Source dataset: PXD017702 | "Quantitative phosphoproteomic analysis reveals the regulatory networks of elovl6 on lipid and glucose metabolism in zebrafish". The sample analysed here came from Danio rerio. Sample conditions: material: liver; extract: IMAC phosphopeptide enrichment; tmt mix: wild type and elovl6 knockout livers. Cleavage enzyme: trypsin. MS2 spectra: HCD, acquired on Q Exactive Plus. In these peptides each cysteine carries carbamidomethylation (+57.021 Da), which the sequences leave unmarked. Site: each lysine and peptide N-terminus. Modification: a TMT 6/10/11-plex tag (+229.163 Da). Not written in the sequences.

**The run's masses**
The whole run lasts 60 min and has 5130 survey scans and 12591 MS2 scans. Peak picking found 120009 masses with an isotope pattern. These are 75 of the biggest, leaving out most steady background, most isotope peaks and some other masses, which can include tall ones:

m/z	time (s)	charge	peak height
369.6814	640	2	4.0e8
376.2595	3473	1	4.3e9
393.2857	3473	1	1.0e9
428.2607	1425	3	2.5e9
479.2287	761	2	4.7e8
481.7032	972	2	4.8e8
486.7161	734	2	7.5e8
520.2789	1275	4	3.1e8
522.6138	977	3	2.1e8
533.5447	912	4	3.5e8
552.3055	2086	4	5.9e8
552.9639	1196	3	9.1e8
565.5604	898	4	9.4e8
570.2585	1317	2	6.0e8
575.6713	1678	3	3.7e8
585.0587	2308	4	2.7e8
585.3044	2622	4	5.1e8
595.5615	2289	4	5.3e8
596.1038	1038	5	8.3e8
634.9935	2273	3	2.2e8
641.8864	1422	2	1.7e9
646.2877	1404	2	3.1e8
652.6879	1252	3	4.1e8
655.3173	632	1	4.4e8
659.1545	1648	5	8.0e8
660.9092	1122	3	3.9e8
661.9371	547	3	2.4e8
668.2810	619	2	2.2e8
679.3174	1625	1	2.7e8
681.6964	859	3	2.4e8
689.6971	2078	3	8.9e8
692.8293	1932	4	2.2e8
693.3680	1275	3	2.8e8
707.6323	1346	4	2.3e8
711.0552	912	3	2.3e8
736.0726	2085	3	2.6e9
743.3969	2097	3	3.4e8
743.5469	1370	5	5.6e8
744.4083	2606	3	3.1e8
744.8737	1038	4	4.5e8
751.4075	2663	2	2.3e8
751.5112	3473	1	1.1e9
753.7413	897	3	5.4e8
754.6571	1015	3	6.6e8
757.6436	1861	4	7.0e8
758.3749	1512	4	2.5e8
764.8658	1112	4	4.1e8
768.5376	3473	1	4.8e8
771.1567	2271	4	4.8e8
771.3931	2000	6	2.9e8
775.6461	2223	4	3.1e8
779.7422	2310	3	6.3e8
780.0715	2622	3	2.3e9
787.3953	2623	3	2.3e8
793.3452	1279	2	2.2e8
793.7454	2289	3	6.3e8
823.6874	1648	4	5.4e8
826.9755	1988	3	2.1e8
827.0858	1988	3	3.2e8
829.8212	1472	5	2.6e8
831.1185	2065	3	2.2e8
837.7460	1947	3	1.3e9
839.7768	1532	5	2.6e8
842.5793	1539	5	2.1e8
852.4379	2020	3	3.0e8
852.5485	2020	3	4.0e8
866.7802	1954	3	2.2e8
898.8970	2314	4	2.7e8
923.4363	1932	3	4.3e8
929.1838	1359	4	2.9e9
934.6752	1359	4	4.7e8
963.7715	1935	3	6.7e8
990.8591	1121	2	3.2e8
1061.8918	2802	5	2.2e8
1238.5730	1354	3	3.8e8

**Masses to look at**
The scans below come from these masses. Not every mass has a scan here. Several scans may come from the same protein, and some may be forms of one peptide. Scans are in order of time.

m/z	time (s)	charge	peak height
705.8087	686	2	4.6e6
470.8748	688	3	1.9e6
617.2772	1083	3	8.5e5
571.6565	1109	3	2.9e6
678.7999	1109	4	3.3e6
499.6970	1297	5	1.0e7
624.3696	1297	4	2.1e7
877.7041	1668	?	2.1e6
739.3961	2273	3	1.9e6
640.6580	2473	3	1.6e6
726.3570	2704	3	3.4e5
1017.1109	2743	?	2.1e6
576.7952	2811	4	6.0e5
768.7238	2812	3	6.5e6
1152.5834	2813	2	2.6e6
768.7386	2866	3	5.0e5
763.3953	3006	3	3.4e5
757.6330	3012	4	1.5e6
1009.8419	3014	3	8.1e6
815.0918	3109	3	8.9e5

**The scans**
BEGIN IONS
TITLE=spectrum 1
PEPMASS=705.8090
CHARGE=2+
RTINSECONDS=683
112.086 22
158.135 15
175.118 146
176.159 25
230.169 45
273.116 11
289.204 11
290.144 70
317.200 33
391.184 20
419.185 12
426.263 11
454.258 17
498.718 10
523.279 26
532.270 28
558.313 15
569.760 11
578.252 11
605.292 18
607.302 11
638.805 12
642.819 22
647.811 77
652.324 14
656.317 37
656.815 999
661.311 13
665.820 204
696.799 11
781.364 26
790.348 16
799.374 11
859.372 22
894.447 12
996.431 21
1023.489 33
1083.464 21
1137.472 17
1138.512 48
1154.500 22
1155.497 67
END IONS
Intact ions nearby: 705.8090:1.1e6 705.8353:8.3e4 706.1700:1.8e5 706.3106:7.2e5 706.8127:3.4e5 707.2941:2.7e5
Assignment: SHS[+79.9663]EEIEDR 99%
Source protein: non-specific serine/threonine protein kinase (mast3b, A0A8M3AXH0)
Peaks accounted for: {"112.086": "imm. R-NH3", "175.118": "y1", "230.169": "intact tag", "273.116": "y2-NH3", "289.204": "a1", "290.144": "y2", "317.200": "b1", "391.184": "b5-H3PO4++", "419.185": "y3", "426.263": "a2", "454.258": "b2", "498.718": "y8-H3PO4++", "523.279": "b3-H3PO4", "532.270": "y4", "569.760": "b8-H3PO4++", "652.324": "b4-H3PO4", "656.815": "prec-H3PO4++", "661.311": "y5", "696.799": "prec-H2O++", "781.364": "b5-H3PO4", "790.348": "y6", "859.372": "y7-H3PO4", "894.447": "b6-H3PO4", "996.431": "y8-H3PO4", "1023.489": "b7-H3PO4", "1138.512": "b8-H3PO4"}

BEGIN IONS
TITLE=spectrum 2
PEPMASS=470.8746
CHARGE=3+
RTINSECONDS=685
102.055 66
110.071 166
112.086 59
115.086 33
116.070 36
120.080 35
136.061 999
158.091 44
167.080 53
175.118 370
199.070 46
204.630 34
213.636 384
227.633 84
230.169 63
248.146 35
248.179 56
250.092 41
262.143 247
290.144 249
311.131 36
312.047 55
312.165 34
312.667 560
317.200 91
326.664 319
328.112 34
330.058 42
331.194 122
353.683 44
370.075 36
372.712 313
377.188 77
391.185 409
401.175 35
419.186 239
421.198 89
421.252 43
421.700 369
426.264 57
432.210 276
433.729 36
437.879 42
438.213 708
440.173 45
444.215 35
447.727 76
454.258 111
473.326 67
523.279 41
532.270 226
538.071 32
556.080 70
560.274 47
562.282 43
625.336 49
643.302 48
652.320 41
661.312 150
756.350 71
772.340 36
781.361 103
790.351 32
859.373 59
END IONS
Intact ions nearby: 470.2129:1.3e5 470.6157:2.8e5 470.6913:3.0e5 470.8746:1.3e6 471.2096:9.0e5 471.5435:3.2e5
Same neutral mass as scan 1, at another charge and at about the same time. The peaks in common include scan 1's b1, b2, y1, y2, y3, y4, y5 and y6.
Assignment: SHS[+79.9663]EEIEDR 99%
Source protein: non-specific serine/threonine protein kinase (mast3b, A0A8M3AXH0)
Peaks accounted for: {"102.055": "imm. E", "110.071": "imm. H", "112.086": "imm. R-NH3", "158.091": "y1-NH3", "175.118": "y1", "227.633": "b2++", "230.169": "intact tag", "262.143": "b3-H3PO4++", "290.144": "y2", "311.131": "b3++", "317.200": "b1", "326.664": "b4-H3PO4++", "391.185": "b5-H3PO4++", "401.175": "y3-H2O", "419.186": "y3", "426.264": "a2", "438.213": "prec-H3PO4+++", "440.173": "b5++", "447.727": "b6-H3PO4++", "454.258": "b2", "523.279": "b3-H3PO4", "532.270": "y4", "643.302": "y5-H2O", "652.320": "b4-H3PO4", "661.312": "y5", "772.340": "y6-H2O", "781.361": "b5-H3PO4", "790.351": "y6", "859.373": "y7-H3PO4"}

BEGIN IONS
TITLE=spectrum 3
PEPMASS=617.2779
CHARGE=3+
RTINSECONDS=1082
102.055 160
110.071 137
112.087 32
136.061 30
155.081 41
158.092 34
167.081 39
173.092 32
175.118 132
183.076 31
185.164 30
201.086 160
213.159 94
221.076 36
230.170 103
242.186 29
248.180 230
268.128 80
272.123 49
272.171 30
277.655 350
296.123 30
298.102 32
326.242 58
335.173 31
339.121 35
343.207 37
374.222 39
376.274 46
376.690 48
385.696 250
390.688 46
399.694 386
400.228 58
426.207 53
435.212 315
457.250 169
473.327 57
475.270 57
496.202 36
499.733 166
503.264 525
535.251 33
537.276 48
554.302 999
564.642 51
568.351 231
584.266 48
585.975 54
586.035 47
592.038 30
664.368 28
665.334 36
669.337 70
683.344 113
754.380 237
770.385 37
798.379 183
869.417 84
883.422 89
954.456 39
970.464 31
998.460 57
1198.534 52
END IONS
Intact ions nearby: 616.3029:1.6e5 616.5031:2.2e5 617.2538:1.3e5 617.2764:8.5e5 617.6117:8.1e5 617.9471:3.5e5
Assignment: GSEPS[+79.9663]EAEAEPGGPAR 99%
Source protein: G1 to S phase transition 1 (gspt1l, Q7T358)
Peaks accounted for: {"102.055": "imm. E", "112.087": "imm. R-NH3", "155.081": "PG internal", "158.092": "y1-NH3", "173.092": "EA-CO internal", "175.118": "y1", "183.076": "EA-H2O internal", "201.086": "EA internal", "230.170": "intact tag", "272.123": "AEA internal", "277.655": "y6++", "343.207": "y3", "374.222": "b2", "400.228": "y4", "457.250": "y5", "475.270": "a3", "503.264": "b3", "537.276": "y6-NH3", "554.302": "y6", "665.334": "y7-H2O", "669.337": "b5-H3PO4", "683.344": "y7", "754.380": "y8", "798.379": "b6-H3PO4", "869.417": "b7-H3PO4", "883.422": "y9", "954.456": "y10", "998.460": "b8-H3PO4", "1198.534": "b10-H3PO4"}

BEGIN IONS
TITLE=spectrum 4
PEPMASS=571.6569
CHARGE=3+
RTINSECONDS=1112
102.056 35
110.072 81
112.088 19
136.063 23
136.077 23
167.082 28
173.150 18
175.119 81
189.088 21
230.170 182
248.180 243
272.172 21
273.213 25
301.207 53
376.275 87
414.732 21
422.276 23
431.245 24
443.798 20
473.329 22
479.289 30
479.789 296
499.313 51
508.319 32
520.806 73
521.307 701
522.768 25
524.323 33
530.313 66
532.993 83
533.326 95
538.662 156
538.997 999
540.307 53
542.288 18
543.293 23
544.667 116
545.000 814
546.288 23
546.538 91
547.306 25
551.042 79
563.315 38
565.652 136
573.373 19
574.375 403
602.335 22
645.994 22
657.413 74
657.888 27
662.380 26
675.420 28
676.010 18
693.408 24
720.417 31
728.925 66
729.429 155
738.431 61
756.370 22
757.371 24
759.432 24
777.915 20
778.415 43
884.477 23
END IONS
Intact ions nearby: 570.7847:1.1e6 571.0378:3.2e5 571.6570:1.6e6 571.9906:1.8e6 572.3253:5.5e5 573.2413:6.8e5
Assignment: AAGKGDT[+79.9663]PTK 99%
Source protein: 60S ribosomal protein L7a (rpl7a, Q6PBZ1)
Peaks accounted for: {"230.170": "intact tag", "273.213": "a1", "301.207": "b1", "376.275": "y1", "422.276": "b5++", "479.789": "b6++", "521.307": "b7-H3PO4++", "530.313": "KGD internal", "538.997": "prec-H3PO4+++", "565.652": "prec-H2O+++", "574.375": "y3", "657.413": "y4-H3PO4", "657.888": "y9-H3PO4++"}

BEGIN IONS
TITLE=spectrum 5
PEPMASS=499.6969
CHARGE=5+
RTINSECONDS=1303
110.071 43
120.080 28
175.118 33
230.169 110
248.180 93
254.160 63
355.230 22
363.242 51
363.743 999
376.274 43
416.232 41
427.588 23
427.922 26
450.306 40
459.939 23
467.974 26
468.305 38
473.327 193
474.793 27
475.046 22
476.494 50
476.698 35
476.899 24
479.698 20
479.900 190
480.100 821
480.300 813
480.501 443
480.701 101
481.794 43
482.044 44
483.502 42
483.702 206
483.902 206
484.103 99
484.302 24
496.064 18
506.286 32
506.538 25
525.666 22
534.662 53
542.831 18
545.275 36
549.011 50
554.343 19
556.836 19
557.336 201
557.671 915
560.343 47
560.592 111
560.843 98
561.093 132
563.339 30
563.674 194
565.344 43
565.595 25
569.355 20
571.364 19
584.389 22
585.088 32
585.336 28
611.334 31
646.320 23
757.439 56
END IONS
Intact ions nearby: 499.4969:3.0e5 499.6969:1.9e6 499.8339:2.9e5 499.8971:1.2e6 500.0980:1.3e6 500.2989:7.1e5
Assignment: ADETAAVKKS[+79.9663]PRPK 98%
Source protein: Histone H1/H5 family protein (si:ch211-103n10.5, A0AB13A3U5)
Peaks accounted for: {"230.169": "intact tag", "355.230": "y4-NH3++", "363.743": "y4++", "376.274": "y1", "416.232": "b2", "473.327": "y2", "480.100": "prec-H3PO4^5", "480.300": "prec-H3PO4^5 M+1", "480.501": "prec-H3PO4^5 M+2", "480.701": "prec-H3PO4^5 M+3", "534.662": "b9+++", "545.275": "b3", "646.320": "b4"}

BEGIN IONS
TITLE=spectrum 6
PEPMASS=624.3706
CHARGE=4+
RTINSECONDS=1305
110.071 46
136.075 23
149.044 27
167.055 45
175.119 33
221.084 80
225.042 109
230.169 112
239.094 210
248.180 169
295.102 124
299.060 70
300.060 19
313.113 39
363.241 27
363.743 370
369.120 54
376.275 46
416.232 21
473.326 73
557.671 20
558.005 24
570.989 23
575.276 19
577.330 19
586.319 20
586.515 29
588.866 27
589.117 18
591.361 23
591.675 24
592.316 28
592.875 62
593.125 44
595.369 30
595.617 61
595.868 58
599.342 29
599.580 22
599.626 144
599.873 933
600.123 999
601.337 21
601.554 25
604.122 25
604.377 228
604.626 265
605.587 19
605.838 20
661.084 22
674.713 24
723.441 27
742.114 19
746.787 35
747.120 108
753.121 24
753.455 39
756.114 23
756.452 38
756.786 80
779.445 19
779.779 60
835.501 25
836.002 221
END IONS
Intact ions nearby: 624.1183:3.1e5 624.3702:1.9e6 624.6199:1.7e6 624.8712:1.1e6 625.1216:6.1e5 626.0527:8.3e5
Same neutral mass as scan 5, in a different charge state and at about the same time. Recurring here: that scan's b2, y1, y2 and y4++.
Assignment: ADETAAVKKS[+79.9663]PRPK 85%
Source protein: Histone H1/H5 family protein (si:ch211-103n10.5, A0AB13A3U5)
Peaks accounted for: {"230.169": "intact tag", "363.743": "y4++", "376.275": "y1", "416.232": "b2", "473.326": "y2", "599.873": "prec-H3PO4++++", "600.123": "prec-H3PO4++++ M+1", "674.713": "b12+++", "836.002": "b10-H3PO4++"}

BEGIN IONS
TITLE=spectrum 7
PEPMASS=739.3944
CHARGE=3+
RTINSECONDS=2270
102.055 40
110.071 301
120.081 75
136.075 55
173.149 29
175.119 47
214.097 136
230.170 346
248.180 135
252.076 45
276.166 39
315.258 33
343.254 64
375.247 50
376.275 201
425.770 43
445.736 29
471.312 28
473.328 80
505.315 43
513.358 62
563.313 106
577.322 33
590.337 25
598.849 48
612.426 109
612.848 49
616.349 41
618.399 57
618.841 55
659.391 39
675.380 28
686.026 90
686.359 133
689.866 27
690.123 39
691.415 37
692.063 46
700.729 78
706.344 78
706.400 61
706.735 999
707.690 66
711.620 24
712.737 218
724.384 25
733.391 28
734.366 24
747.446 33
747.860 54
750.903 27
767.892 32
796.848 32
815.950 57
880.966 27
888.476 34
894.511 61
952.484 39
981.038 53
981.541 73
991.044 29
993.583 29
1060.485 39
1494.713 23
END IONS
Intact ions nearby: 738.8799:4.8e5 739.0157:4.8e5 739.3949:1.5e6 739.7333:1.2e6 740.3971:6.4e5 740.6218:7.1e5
Assignment: IQSTPSRGS[+79.9663]VFELEK 50%; alternatively IQSTPS[+79.9663]RGSVFELEK 40%
Same sequence; the site is what is uncertain.
Source protein: Mitogen-activated protein kinase kinase kinase (map3k21, A0A2R8RXI8)
Fragments explained for the leading candidate: {"102.055": "imm. E", "120.081": "imm. F", "230.170": "intact tag", "315.258": "a1", "343.254": "b1", "376.275": "y1", "471.312": "b2", "505.315": "y2", "563.313": "b9-H3PO4++", "612.848": "b10-H3PO4++", "618.399": "y3", "659.391": "b4", "706.735": "prec-H3PO4+++", "733.391": "prec-H2O+++", "747.446": "y4", "750.903": "b12-H3PO4++", "888.476": "y14-H3PO4++", "894.511": "y5", "993.583": "y6"}

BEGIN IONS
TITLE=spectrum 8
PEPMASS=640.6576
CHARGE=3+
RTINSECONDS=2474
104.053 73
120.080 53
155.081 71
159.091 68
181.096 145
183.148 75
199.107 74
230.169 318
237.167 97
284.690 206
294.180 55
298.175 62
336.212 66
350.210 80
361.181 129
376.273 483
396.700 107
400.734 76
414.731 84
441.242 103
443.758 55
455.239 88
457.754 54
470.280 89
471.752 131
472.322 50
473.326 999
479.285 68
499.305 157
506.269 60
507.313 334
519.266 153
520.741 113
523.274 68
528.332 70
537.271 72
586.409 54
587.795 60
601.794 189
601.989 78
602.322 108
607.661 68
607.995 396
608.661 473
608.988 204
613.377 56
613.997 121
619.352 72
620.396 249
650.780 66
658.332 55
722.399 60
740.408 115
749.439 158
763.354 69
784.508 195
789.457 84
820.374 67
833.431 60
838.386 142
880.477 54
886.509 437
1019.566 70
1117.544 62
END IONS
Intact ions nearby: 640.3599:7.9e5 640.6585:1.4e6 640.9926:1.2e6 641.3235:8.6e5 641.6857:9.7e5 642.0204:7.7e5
Assignment: RLS[+79.9663]MENMELMK 99%
Source protein: G protein signaling modulator 2, like isoform X1 (gpsm2l, A0AB32TAD2)
Peaks accounted for: {"104.053": "imm. M", "230.169": "intact tag", "284.690": "b3-H3PO4++", "350.210": "b4-H3PO4++", "376.273": "y1", "414.731": "b5-H3PO4++", "471.752": "b6-H3PO4++", "507.313": "y2", "520.741": "b6++", "537.271": "b7-H3PO4++", "601.794": "b8-H3PO4++", "607.995": "prec-H3PO4+++", "620.396": "y3", "650.780": "b8++", "658.332": "b9-H3PO4++", "749.439": "y4", "880.477": "y5"}

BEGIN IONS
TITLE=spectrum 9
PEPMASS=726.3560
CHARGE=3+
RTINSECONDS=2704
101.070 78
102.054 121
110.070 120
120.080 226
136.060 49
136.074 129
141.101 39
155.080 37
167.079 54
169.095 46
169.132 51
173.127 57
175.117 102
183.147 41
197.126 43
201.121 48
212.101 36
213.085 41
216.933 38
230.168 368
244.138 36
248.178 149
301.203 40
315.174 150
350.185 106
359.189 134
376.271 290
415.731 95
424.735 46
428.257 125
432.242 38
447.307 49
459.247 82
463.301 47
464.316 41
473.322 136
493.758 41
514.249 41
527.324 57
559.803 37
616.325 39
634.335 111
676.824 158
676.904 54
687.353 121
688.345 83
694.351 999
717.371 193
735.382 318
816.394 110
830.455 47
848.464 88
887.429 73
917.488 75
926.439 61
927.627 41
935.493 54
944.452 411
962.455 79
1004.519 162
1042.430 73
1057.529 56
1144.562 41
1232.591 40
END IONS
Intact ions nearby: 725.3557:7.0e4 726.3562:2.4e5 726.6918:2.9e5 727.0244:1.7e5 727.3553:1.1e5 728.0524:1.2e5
Assignment: AMTTTLSSLGAECVIAS[+79.9663]R 99%
Source protein: 2,4-dienoyl-CoA reductase [(3E)-enoyl-CoA-producing], mitochondrial (decr1, A0A8M1N0E2)
Peaks accounted for: {"102.054": "imm. E", "175.117": "y1", "230.168": "intact tag", "244.138": "y2-H3PO4", "301.203": "b1", "315.174": "y3-H3PO4", "428.257": "y4-H3PO4", "432.242": "b2", "527.324": "y5-H3PO4", "616.325": "b4-H2O", "634.335": "b4", "687.353": "y6-H3PO4", "717.371": "b5-H2O", "735.382": "b5", "816.394": "y7-H3PO4", "830.455": "b6-H2O", "848.464": "b6", "887.429": "y8-H3PO4", "917.488": "b7-H2O", "935.493": "b7", "944.452": "y9-H3PO4", "1004.519": "b8-H2O", "1042.430": "y9", "1057.529": "y10-H3PO4", "1144.562": "y11-H3PO4"}

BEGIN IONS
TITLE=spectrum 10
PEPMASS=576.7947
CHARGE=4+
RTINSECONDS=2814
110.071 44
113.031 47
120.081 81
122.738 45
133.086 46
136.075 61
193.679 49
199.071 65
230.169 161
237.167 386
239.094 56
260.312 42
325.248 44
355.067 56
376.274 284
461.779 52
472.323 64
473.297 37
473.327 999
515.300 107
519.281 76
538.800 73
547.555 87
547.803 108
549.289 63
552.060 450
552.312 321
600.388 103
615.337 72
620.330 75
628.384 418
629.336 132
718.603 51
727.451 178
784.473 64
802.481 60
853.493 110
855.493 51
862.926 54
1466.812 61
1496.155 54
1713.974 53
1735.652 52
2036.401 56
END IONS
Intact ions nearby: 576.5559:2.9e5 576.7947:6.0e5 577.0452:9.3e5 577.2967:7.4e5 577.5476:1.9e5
Assignment: LDGLVGS[+79.9663]PSGYM[+15.9949]ESLPK 85%; alternatively LDGLVGSPS[+79.9663]GYM[+15.9949]ESLPK 10%
Same sequence; the site is what is uncertain.
Source protein: Nucleosome assembly protein 1-like 1 isoform X1 (nap1l1, A0A8M2BJ06)
Fragments explained for the leading candidate: {"136.075": "imm. Y", "230.169": "intact tag", "237.167": "y2++", "376.274": "y1", "473.327": "y2", "515.300": "b3", "600.388": "a4", "628.384": "b4", "727.451": "b5", "784.473": "b6", "802.481": "y5", "853.493": "b7-H3PO4"}

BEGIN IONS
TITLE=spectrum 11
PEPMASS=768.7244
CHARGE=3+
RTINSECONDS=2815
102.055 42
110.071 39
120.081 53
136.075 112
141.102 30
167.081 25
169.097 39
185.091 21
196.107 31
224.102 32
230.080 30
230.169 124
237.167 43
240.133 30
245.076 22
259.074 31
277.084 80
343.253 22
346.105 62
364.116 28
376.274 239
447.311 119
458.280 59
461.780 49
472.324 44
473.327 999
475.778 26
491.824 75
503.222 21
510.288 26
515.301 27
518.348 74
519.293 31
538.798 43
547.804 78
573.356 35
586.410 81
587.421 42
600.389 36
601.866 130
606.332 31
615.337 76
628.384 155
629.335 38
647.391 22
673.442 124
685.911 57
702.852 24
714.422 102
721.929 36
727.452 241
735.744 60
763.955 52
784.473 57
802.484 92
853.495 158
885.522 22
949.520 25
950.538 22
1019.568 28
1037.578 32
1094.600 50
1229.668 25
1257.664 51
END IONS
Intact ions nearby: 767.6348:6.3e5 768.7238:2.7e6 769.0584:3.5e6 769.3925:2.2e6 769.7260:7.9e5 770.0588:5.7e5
Same neutral mass as scan 10, in a different charge state and at about the same time. Shared peaks include that scan's b3, b4, b5, b6, y1, y2, y2++ and y5.
Assignment: LDGLVGS[+79.9663]PSGYM[+15.9949]ESLPK 98%
Source protein: Nucleosome assembly protein 1-like 1 isoform X1 (nap1l1, A0A8M2BJ06)
Peaks accounted for: {"102.055": "imm. E", "136.075": "imm. Y", "167.081": "PS-H2O internal", "185.091": "PS internal", "230.169": "intact tag", "237.167": "y2++", "259.074": "M[+15.9949]E-H2O internal", "277.084": "M[+15.9949]E internal", "343.253": "b1", "346.105": "M[+15.9949]ES-H2O internal", "364.116": "M[+15.9949]ES internal", "376.274": "y1", "458.280": "b2", "473.327": "y2", "515.301": "b3", "586.410": "y3", "600.389": "a4", "628.384": "b4", "673.442": "y4", "727.452": "b5", "784.473": "b6", "802.484": "y5", "853.495": "b7-H3PO4", "885.522": "y6-CH4SO", "949.520": "y6", "950.538": "b8-H3PO4", "1037.578": "b9-H3PO4", "1094.600": "b10-H3PO4", "1257.664": "b11-H3PO4"}

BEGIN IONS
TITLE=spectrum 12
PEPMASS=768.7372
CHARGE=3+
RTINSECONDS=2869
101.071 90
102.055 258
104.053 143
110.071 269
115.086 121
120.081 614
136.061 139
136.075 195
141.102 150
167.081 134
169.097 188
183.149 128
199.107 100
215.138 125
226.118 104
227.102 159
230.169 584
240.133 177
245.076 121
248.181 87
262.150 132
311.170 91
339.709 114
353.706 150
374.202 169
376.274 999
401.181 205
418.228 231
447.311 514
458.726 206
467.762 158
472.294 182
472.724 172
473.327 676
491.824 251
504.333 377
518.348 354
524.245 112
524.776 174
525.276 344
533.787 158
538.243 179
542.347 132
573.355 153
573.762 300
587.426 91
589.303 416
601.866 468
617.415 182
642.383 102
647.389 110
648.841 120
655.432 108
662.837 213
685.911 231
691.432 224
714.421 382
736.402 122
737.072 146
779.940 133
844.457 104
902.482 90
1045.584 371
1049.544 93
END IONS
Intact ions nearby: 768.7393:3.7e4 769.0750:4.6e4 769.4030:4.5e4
Assignment: LEPHEVDQFLNLS[+79.9663]PK 99%
Source protein: Cyclic AMP-responsive element-binding protein 3-like protein 2 (creb3l2, A1L224)
Peaks accounted for: {"101.071": "imm. Q", "102.055": "imm. E", "110.071": "imm. H", "120.081": "imm. F", "230.169": "intact tag", "353.706": "b4++", "376.274": "y1", "418.228": "b5++", "467.762": "b6++", "472.294": "b2", "473.327": "y2", "525.276": "b7++", "542.347": "y3-H3PO4", "589.303": "b8++", "655.432": "y4-H3PO4", "662.837": "b9++", "1049.544": "b7"}

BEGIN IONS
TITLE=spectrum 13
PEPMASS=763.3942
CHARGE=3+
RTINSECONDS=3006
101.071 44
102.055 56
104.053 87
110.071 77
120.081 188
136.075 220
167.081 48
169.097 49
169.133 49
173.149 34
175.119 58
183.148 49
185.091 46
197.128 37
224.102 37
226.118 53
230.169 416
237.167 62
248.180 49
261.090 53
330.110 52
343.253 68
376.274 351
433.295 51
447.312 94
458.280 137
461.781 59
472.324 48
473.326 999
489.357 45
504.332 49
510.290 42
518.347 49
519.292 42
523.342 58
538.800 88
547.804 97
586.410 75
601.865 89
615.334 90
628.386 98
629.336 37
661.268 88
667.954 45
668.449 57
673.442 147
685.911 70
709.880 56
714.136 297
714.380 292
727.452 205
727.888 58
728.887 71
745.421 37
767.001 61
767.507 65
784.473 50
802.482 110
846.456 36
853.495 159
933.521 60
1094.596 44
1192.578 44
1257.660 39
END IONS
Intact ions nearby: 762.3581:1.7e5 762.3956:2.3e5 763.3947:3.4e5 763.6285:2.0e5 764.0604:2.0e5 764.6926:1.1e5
Against scan 10, this peptide measures about 15.99 Da lighter. The peaks in common include scan 10's b4, b5, b6, y1, y2, y2++ and y5.
Assignment: LDGLVGS[+79.9663]PSGYMESLPK 95%
Source protein: Nucleosome assembly protein 1-like 1 isoform X1 (nap1l1, A0A8M2BJ06)
Peaks accounted for: {"102.055": "imm. E", "104.053": "imm. M", "136.075": "imm. Y", "167.081": "PS-H2O internal", "185.091": "PS internal", "230.169": "intact tag", "237.167": "y2++", "261.090": "ME internal", "343.253": "b1", "376.274": "y1", "458.280": "b2", "473.326": "y2", "586.410": "y3", "628.386": "b4", "673.442": "y4", "727.452": "b5", "784.473": "b6", "802.482": "y5", "853.495": "b7-H3PO4", "933.521": "y6", "1094.596": "b10-H3PO4", "1192.578": "b10", "1257.660": "b11-H3PO4"}

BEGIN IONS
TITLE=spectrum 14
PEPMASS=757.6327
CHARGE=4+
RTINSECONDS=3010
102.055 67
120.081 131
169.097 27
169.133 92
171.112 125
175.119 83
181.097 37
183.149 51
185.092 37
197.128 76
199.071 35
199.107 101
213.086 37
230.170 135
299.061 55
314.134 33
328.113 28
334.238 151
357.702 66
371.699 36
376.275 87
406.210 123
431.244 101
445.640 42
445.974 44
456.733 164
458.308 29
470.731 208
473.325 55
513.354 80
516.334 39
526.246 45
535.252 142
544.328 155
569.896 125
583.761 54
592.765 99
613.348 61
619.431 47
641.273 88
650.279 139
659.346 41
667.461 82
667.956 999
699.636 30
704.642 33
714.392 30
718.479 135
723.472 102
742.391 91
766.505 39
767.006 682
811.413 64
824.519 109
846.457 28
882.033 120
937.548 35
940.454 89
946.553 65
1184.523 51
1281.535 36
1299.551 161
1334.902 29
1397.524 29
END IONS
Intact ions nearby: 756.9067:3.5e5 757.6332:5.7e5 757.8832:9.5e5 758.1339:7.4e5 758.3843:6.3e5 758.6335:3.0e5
Assignment: SNLS[+79.9663]ES[+79.9663]EEDDPTPVLKPIAVLR 99%
Source protein: Histone acetyltransferase KAT6A isoform X1 (kat6a, A0AC58JH86)
Peaks accounted for: {"102.055": "imm. E", "169.133": "PV-CO internal", "171.112": "AV internal", "175.119": "y1", "181.097": "PT-H2O internal", "185.092": "DP-CO internal", "197.128": "PV internal", "199.107": "PT internal", "213.086": "DP internal", "230.170": "intact tag", "314.134": "DPT internal", "328.113": "DDP internal", "431.244": "b2", "445.640": "y10+++", "445.974": "y10+++ M+1", "458.308": "y4", "513.354": "y7++", "516.334": "a3", "544.328": "b3", "569.896": "y8++", "613.348": "b4-H3PO4", "619.431": "y9++", "667.956": "y10++", "718.479": "y11++", "742.391": "b5-H3PO4", "767.006": "y12++", "824.519": "y13++", "882.033": "y14++", "937.548": "y15-H2O++", "946.553": "y15++", "1334.902": "y10", "1397.524": "b10-H3PO4"}

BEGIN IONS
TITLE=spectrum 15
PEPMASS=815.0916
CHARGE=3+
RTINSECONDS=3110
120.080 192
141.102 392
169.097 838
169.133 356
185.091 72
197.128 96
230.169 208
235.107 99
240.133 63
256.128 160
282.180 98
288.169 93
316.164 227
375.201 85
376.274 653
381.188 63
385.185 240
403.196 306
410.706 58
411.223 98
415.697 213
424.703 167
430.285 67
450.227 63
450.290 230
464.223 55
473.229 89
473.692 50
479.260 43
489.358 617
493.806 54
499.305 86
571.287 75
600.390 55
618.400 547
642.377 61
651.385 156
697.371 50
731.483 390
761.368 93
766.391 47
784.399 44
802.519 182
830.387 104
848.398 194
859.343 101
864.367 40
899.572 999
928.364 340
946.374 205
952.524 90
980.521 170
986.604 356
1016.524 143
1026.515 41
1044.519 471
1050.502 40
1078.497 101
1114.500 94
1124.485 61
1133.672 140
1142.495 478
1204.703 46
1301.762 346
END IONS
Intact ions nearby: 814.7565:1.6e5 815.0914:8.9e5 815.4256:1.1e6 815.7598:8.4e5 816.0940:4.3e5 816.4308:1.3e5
Assignment: SLS[+79.9663]M[+15.9949]DSPVPAFSPALELK 95%; alternatively S[+79.9663]LSM[+15.9949]DSPVPAFSPALELK 5%
Same sequence; the site is what is uncertain.
Source protein: Zinc finger and BTB domain-containing protein 21 isoform X1 (zbtb21, A0A8N7TFD6)
Fragments explained for the leading candidate: {"120.080": "imm. F", "141.102": "PA-CO internal", "169.097": "PA internal", "169.133": "PV-CO internal", "185.091": "SP internal", "197.128": "PV internal", "230.169": "intact tag", "235.107": "FS internal", "256.128": "SPA internal", "282.180": "PAL internal", "316.164": "PAF internal", "376.274": "y1", "403.196": "PAFS internal", "411.223": "PALE internal", "430.285": "b2", "450.290": "y6++", "489.358": "y2", "493.806": "y7++", "499.305": "b3-H3PO4", "571.287": "PAFSPA internal", "600.390": "y3-H2O", "618.400": "y3", "642.377": "y10-H2O++", "651.385": "y10++", "731.483": "y4", "761.368": "b5-H3PO4", "802.519": "y5", "848.398": "b6-H3PO4", "859.343": "b5", "899.572": "y6", "928.364": "b6-H2O", "946.374": "b6", "986.604": "y7", "1044.519": "b8-H3PO4", "1078.497": "b8-CH4SO", "1114.500": "a8", "1124.485": "b8-H2O", "1133.672": "y8", "1142.495": "b8", "1204.703": "y9", "1301.762": "y10"}

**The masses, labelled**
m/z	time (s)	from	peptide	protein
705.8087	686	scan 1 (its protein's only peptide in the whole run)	SHS[+79.9663]EEIEDR	mast3b (rests on one peptide)
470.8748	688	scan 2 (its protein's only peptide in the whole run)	SHS[+79.9663]EEIEDR	mast3b (rests on one peptide)
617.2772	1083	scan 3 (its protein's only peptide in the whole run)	GSEPS[+79.9663]EAEAEPGGPAR	gspt1l (rests on one peptide)
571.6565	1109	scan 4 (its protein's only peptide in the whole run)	AAGKGDT[+79.9663]PTK	rpl7a (rests on one peptide)
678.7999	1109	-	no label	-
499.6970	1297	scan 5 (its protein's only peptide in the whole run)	ADETAAVKKS[+79.9663]PRPK	si:ch211-103n10.5 (rests on one peptide)
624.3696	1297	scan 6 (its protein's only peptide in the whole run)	ADETAAVKKS[+79.9663]PRPK	si:ch211-103n10.5 (rests on one peptide)
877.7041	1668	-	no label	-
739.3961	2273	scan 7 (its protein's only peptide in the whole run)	IQSTPSRGS[+79.9663]VFELEK (site uncertain)	map3k21 (rests on one peptide)
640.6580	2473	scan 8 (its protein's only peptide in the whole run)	RLS[+79.9663]MENMELMK	gpsm2l (rests on one peptide)
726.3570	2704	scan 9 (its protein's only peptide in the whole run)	AMTTTLSSLGAECVIAS[+79.9663]R	decr1 (rests on one peptide)
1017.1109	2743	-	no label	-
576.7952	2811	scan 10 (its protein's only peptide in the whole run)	LDGLVGS[+79.9663]PSGYM[+15.9949]ESLPK (site uncertain)	nap1l1 (rests on one peptide)
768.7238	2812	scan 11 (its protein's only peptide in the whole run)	LDGLVGS[+79.9663]PSGYM[+15.9949]ESLPK	nap1l1 (rests on one peptide)
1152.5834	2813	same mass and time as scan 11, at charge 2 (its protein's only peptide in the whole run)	LDGLVGS[+79.9663]PSGYM[+15.9949]ESLPK	nap1l1 (rests on one peptide)
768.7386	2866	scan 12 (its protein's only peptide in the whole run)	LEPHEVDQFLNLS[+79.9663]PK	creb3l2 (rests on one peptide)
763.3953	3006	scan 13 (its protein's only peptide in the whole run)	LDGLVGS[+79.9663]PSGYMESLPK	nap1l1 (rests on one peptide)
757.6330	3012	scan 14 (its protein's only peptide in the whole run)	SNLS[+79.9663]ES[+79.9663]EEDDPTPVLKPIAVLR	kat6a (rests on one peptide)
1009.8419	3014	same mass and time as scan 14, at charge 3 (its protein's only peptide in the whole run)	SNLS[+79.9663]ES[+79.9663]EEDDPTPVLKPIAVLR	kat6a (rests on one peptide)
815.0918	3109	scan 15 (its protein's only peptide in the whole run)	SLS[+79.9663]M[+15.9949]DSPVPAFSPALELK (site uncertain)	zbtb21 (rests on one peptide)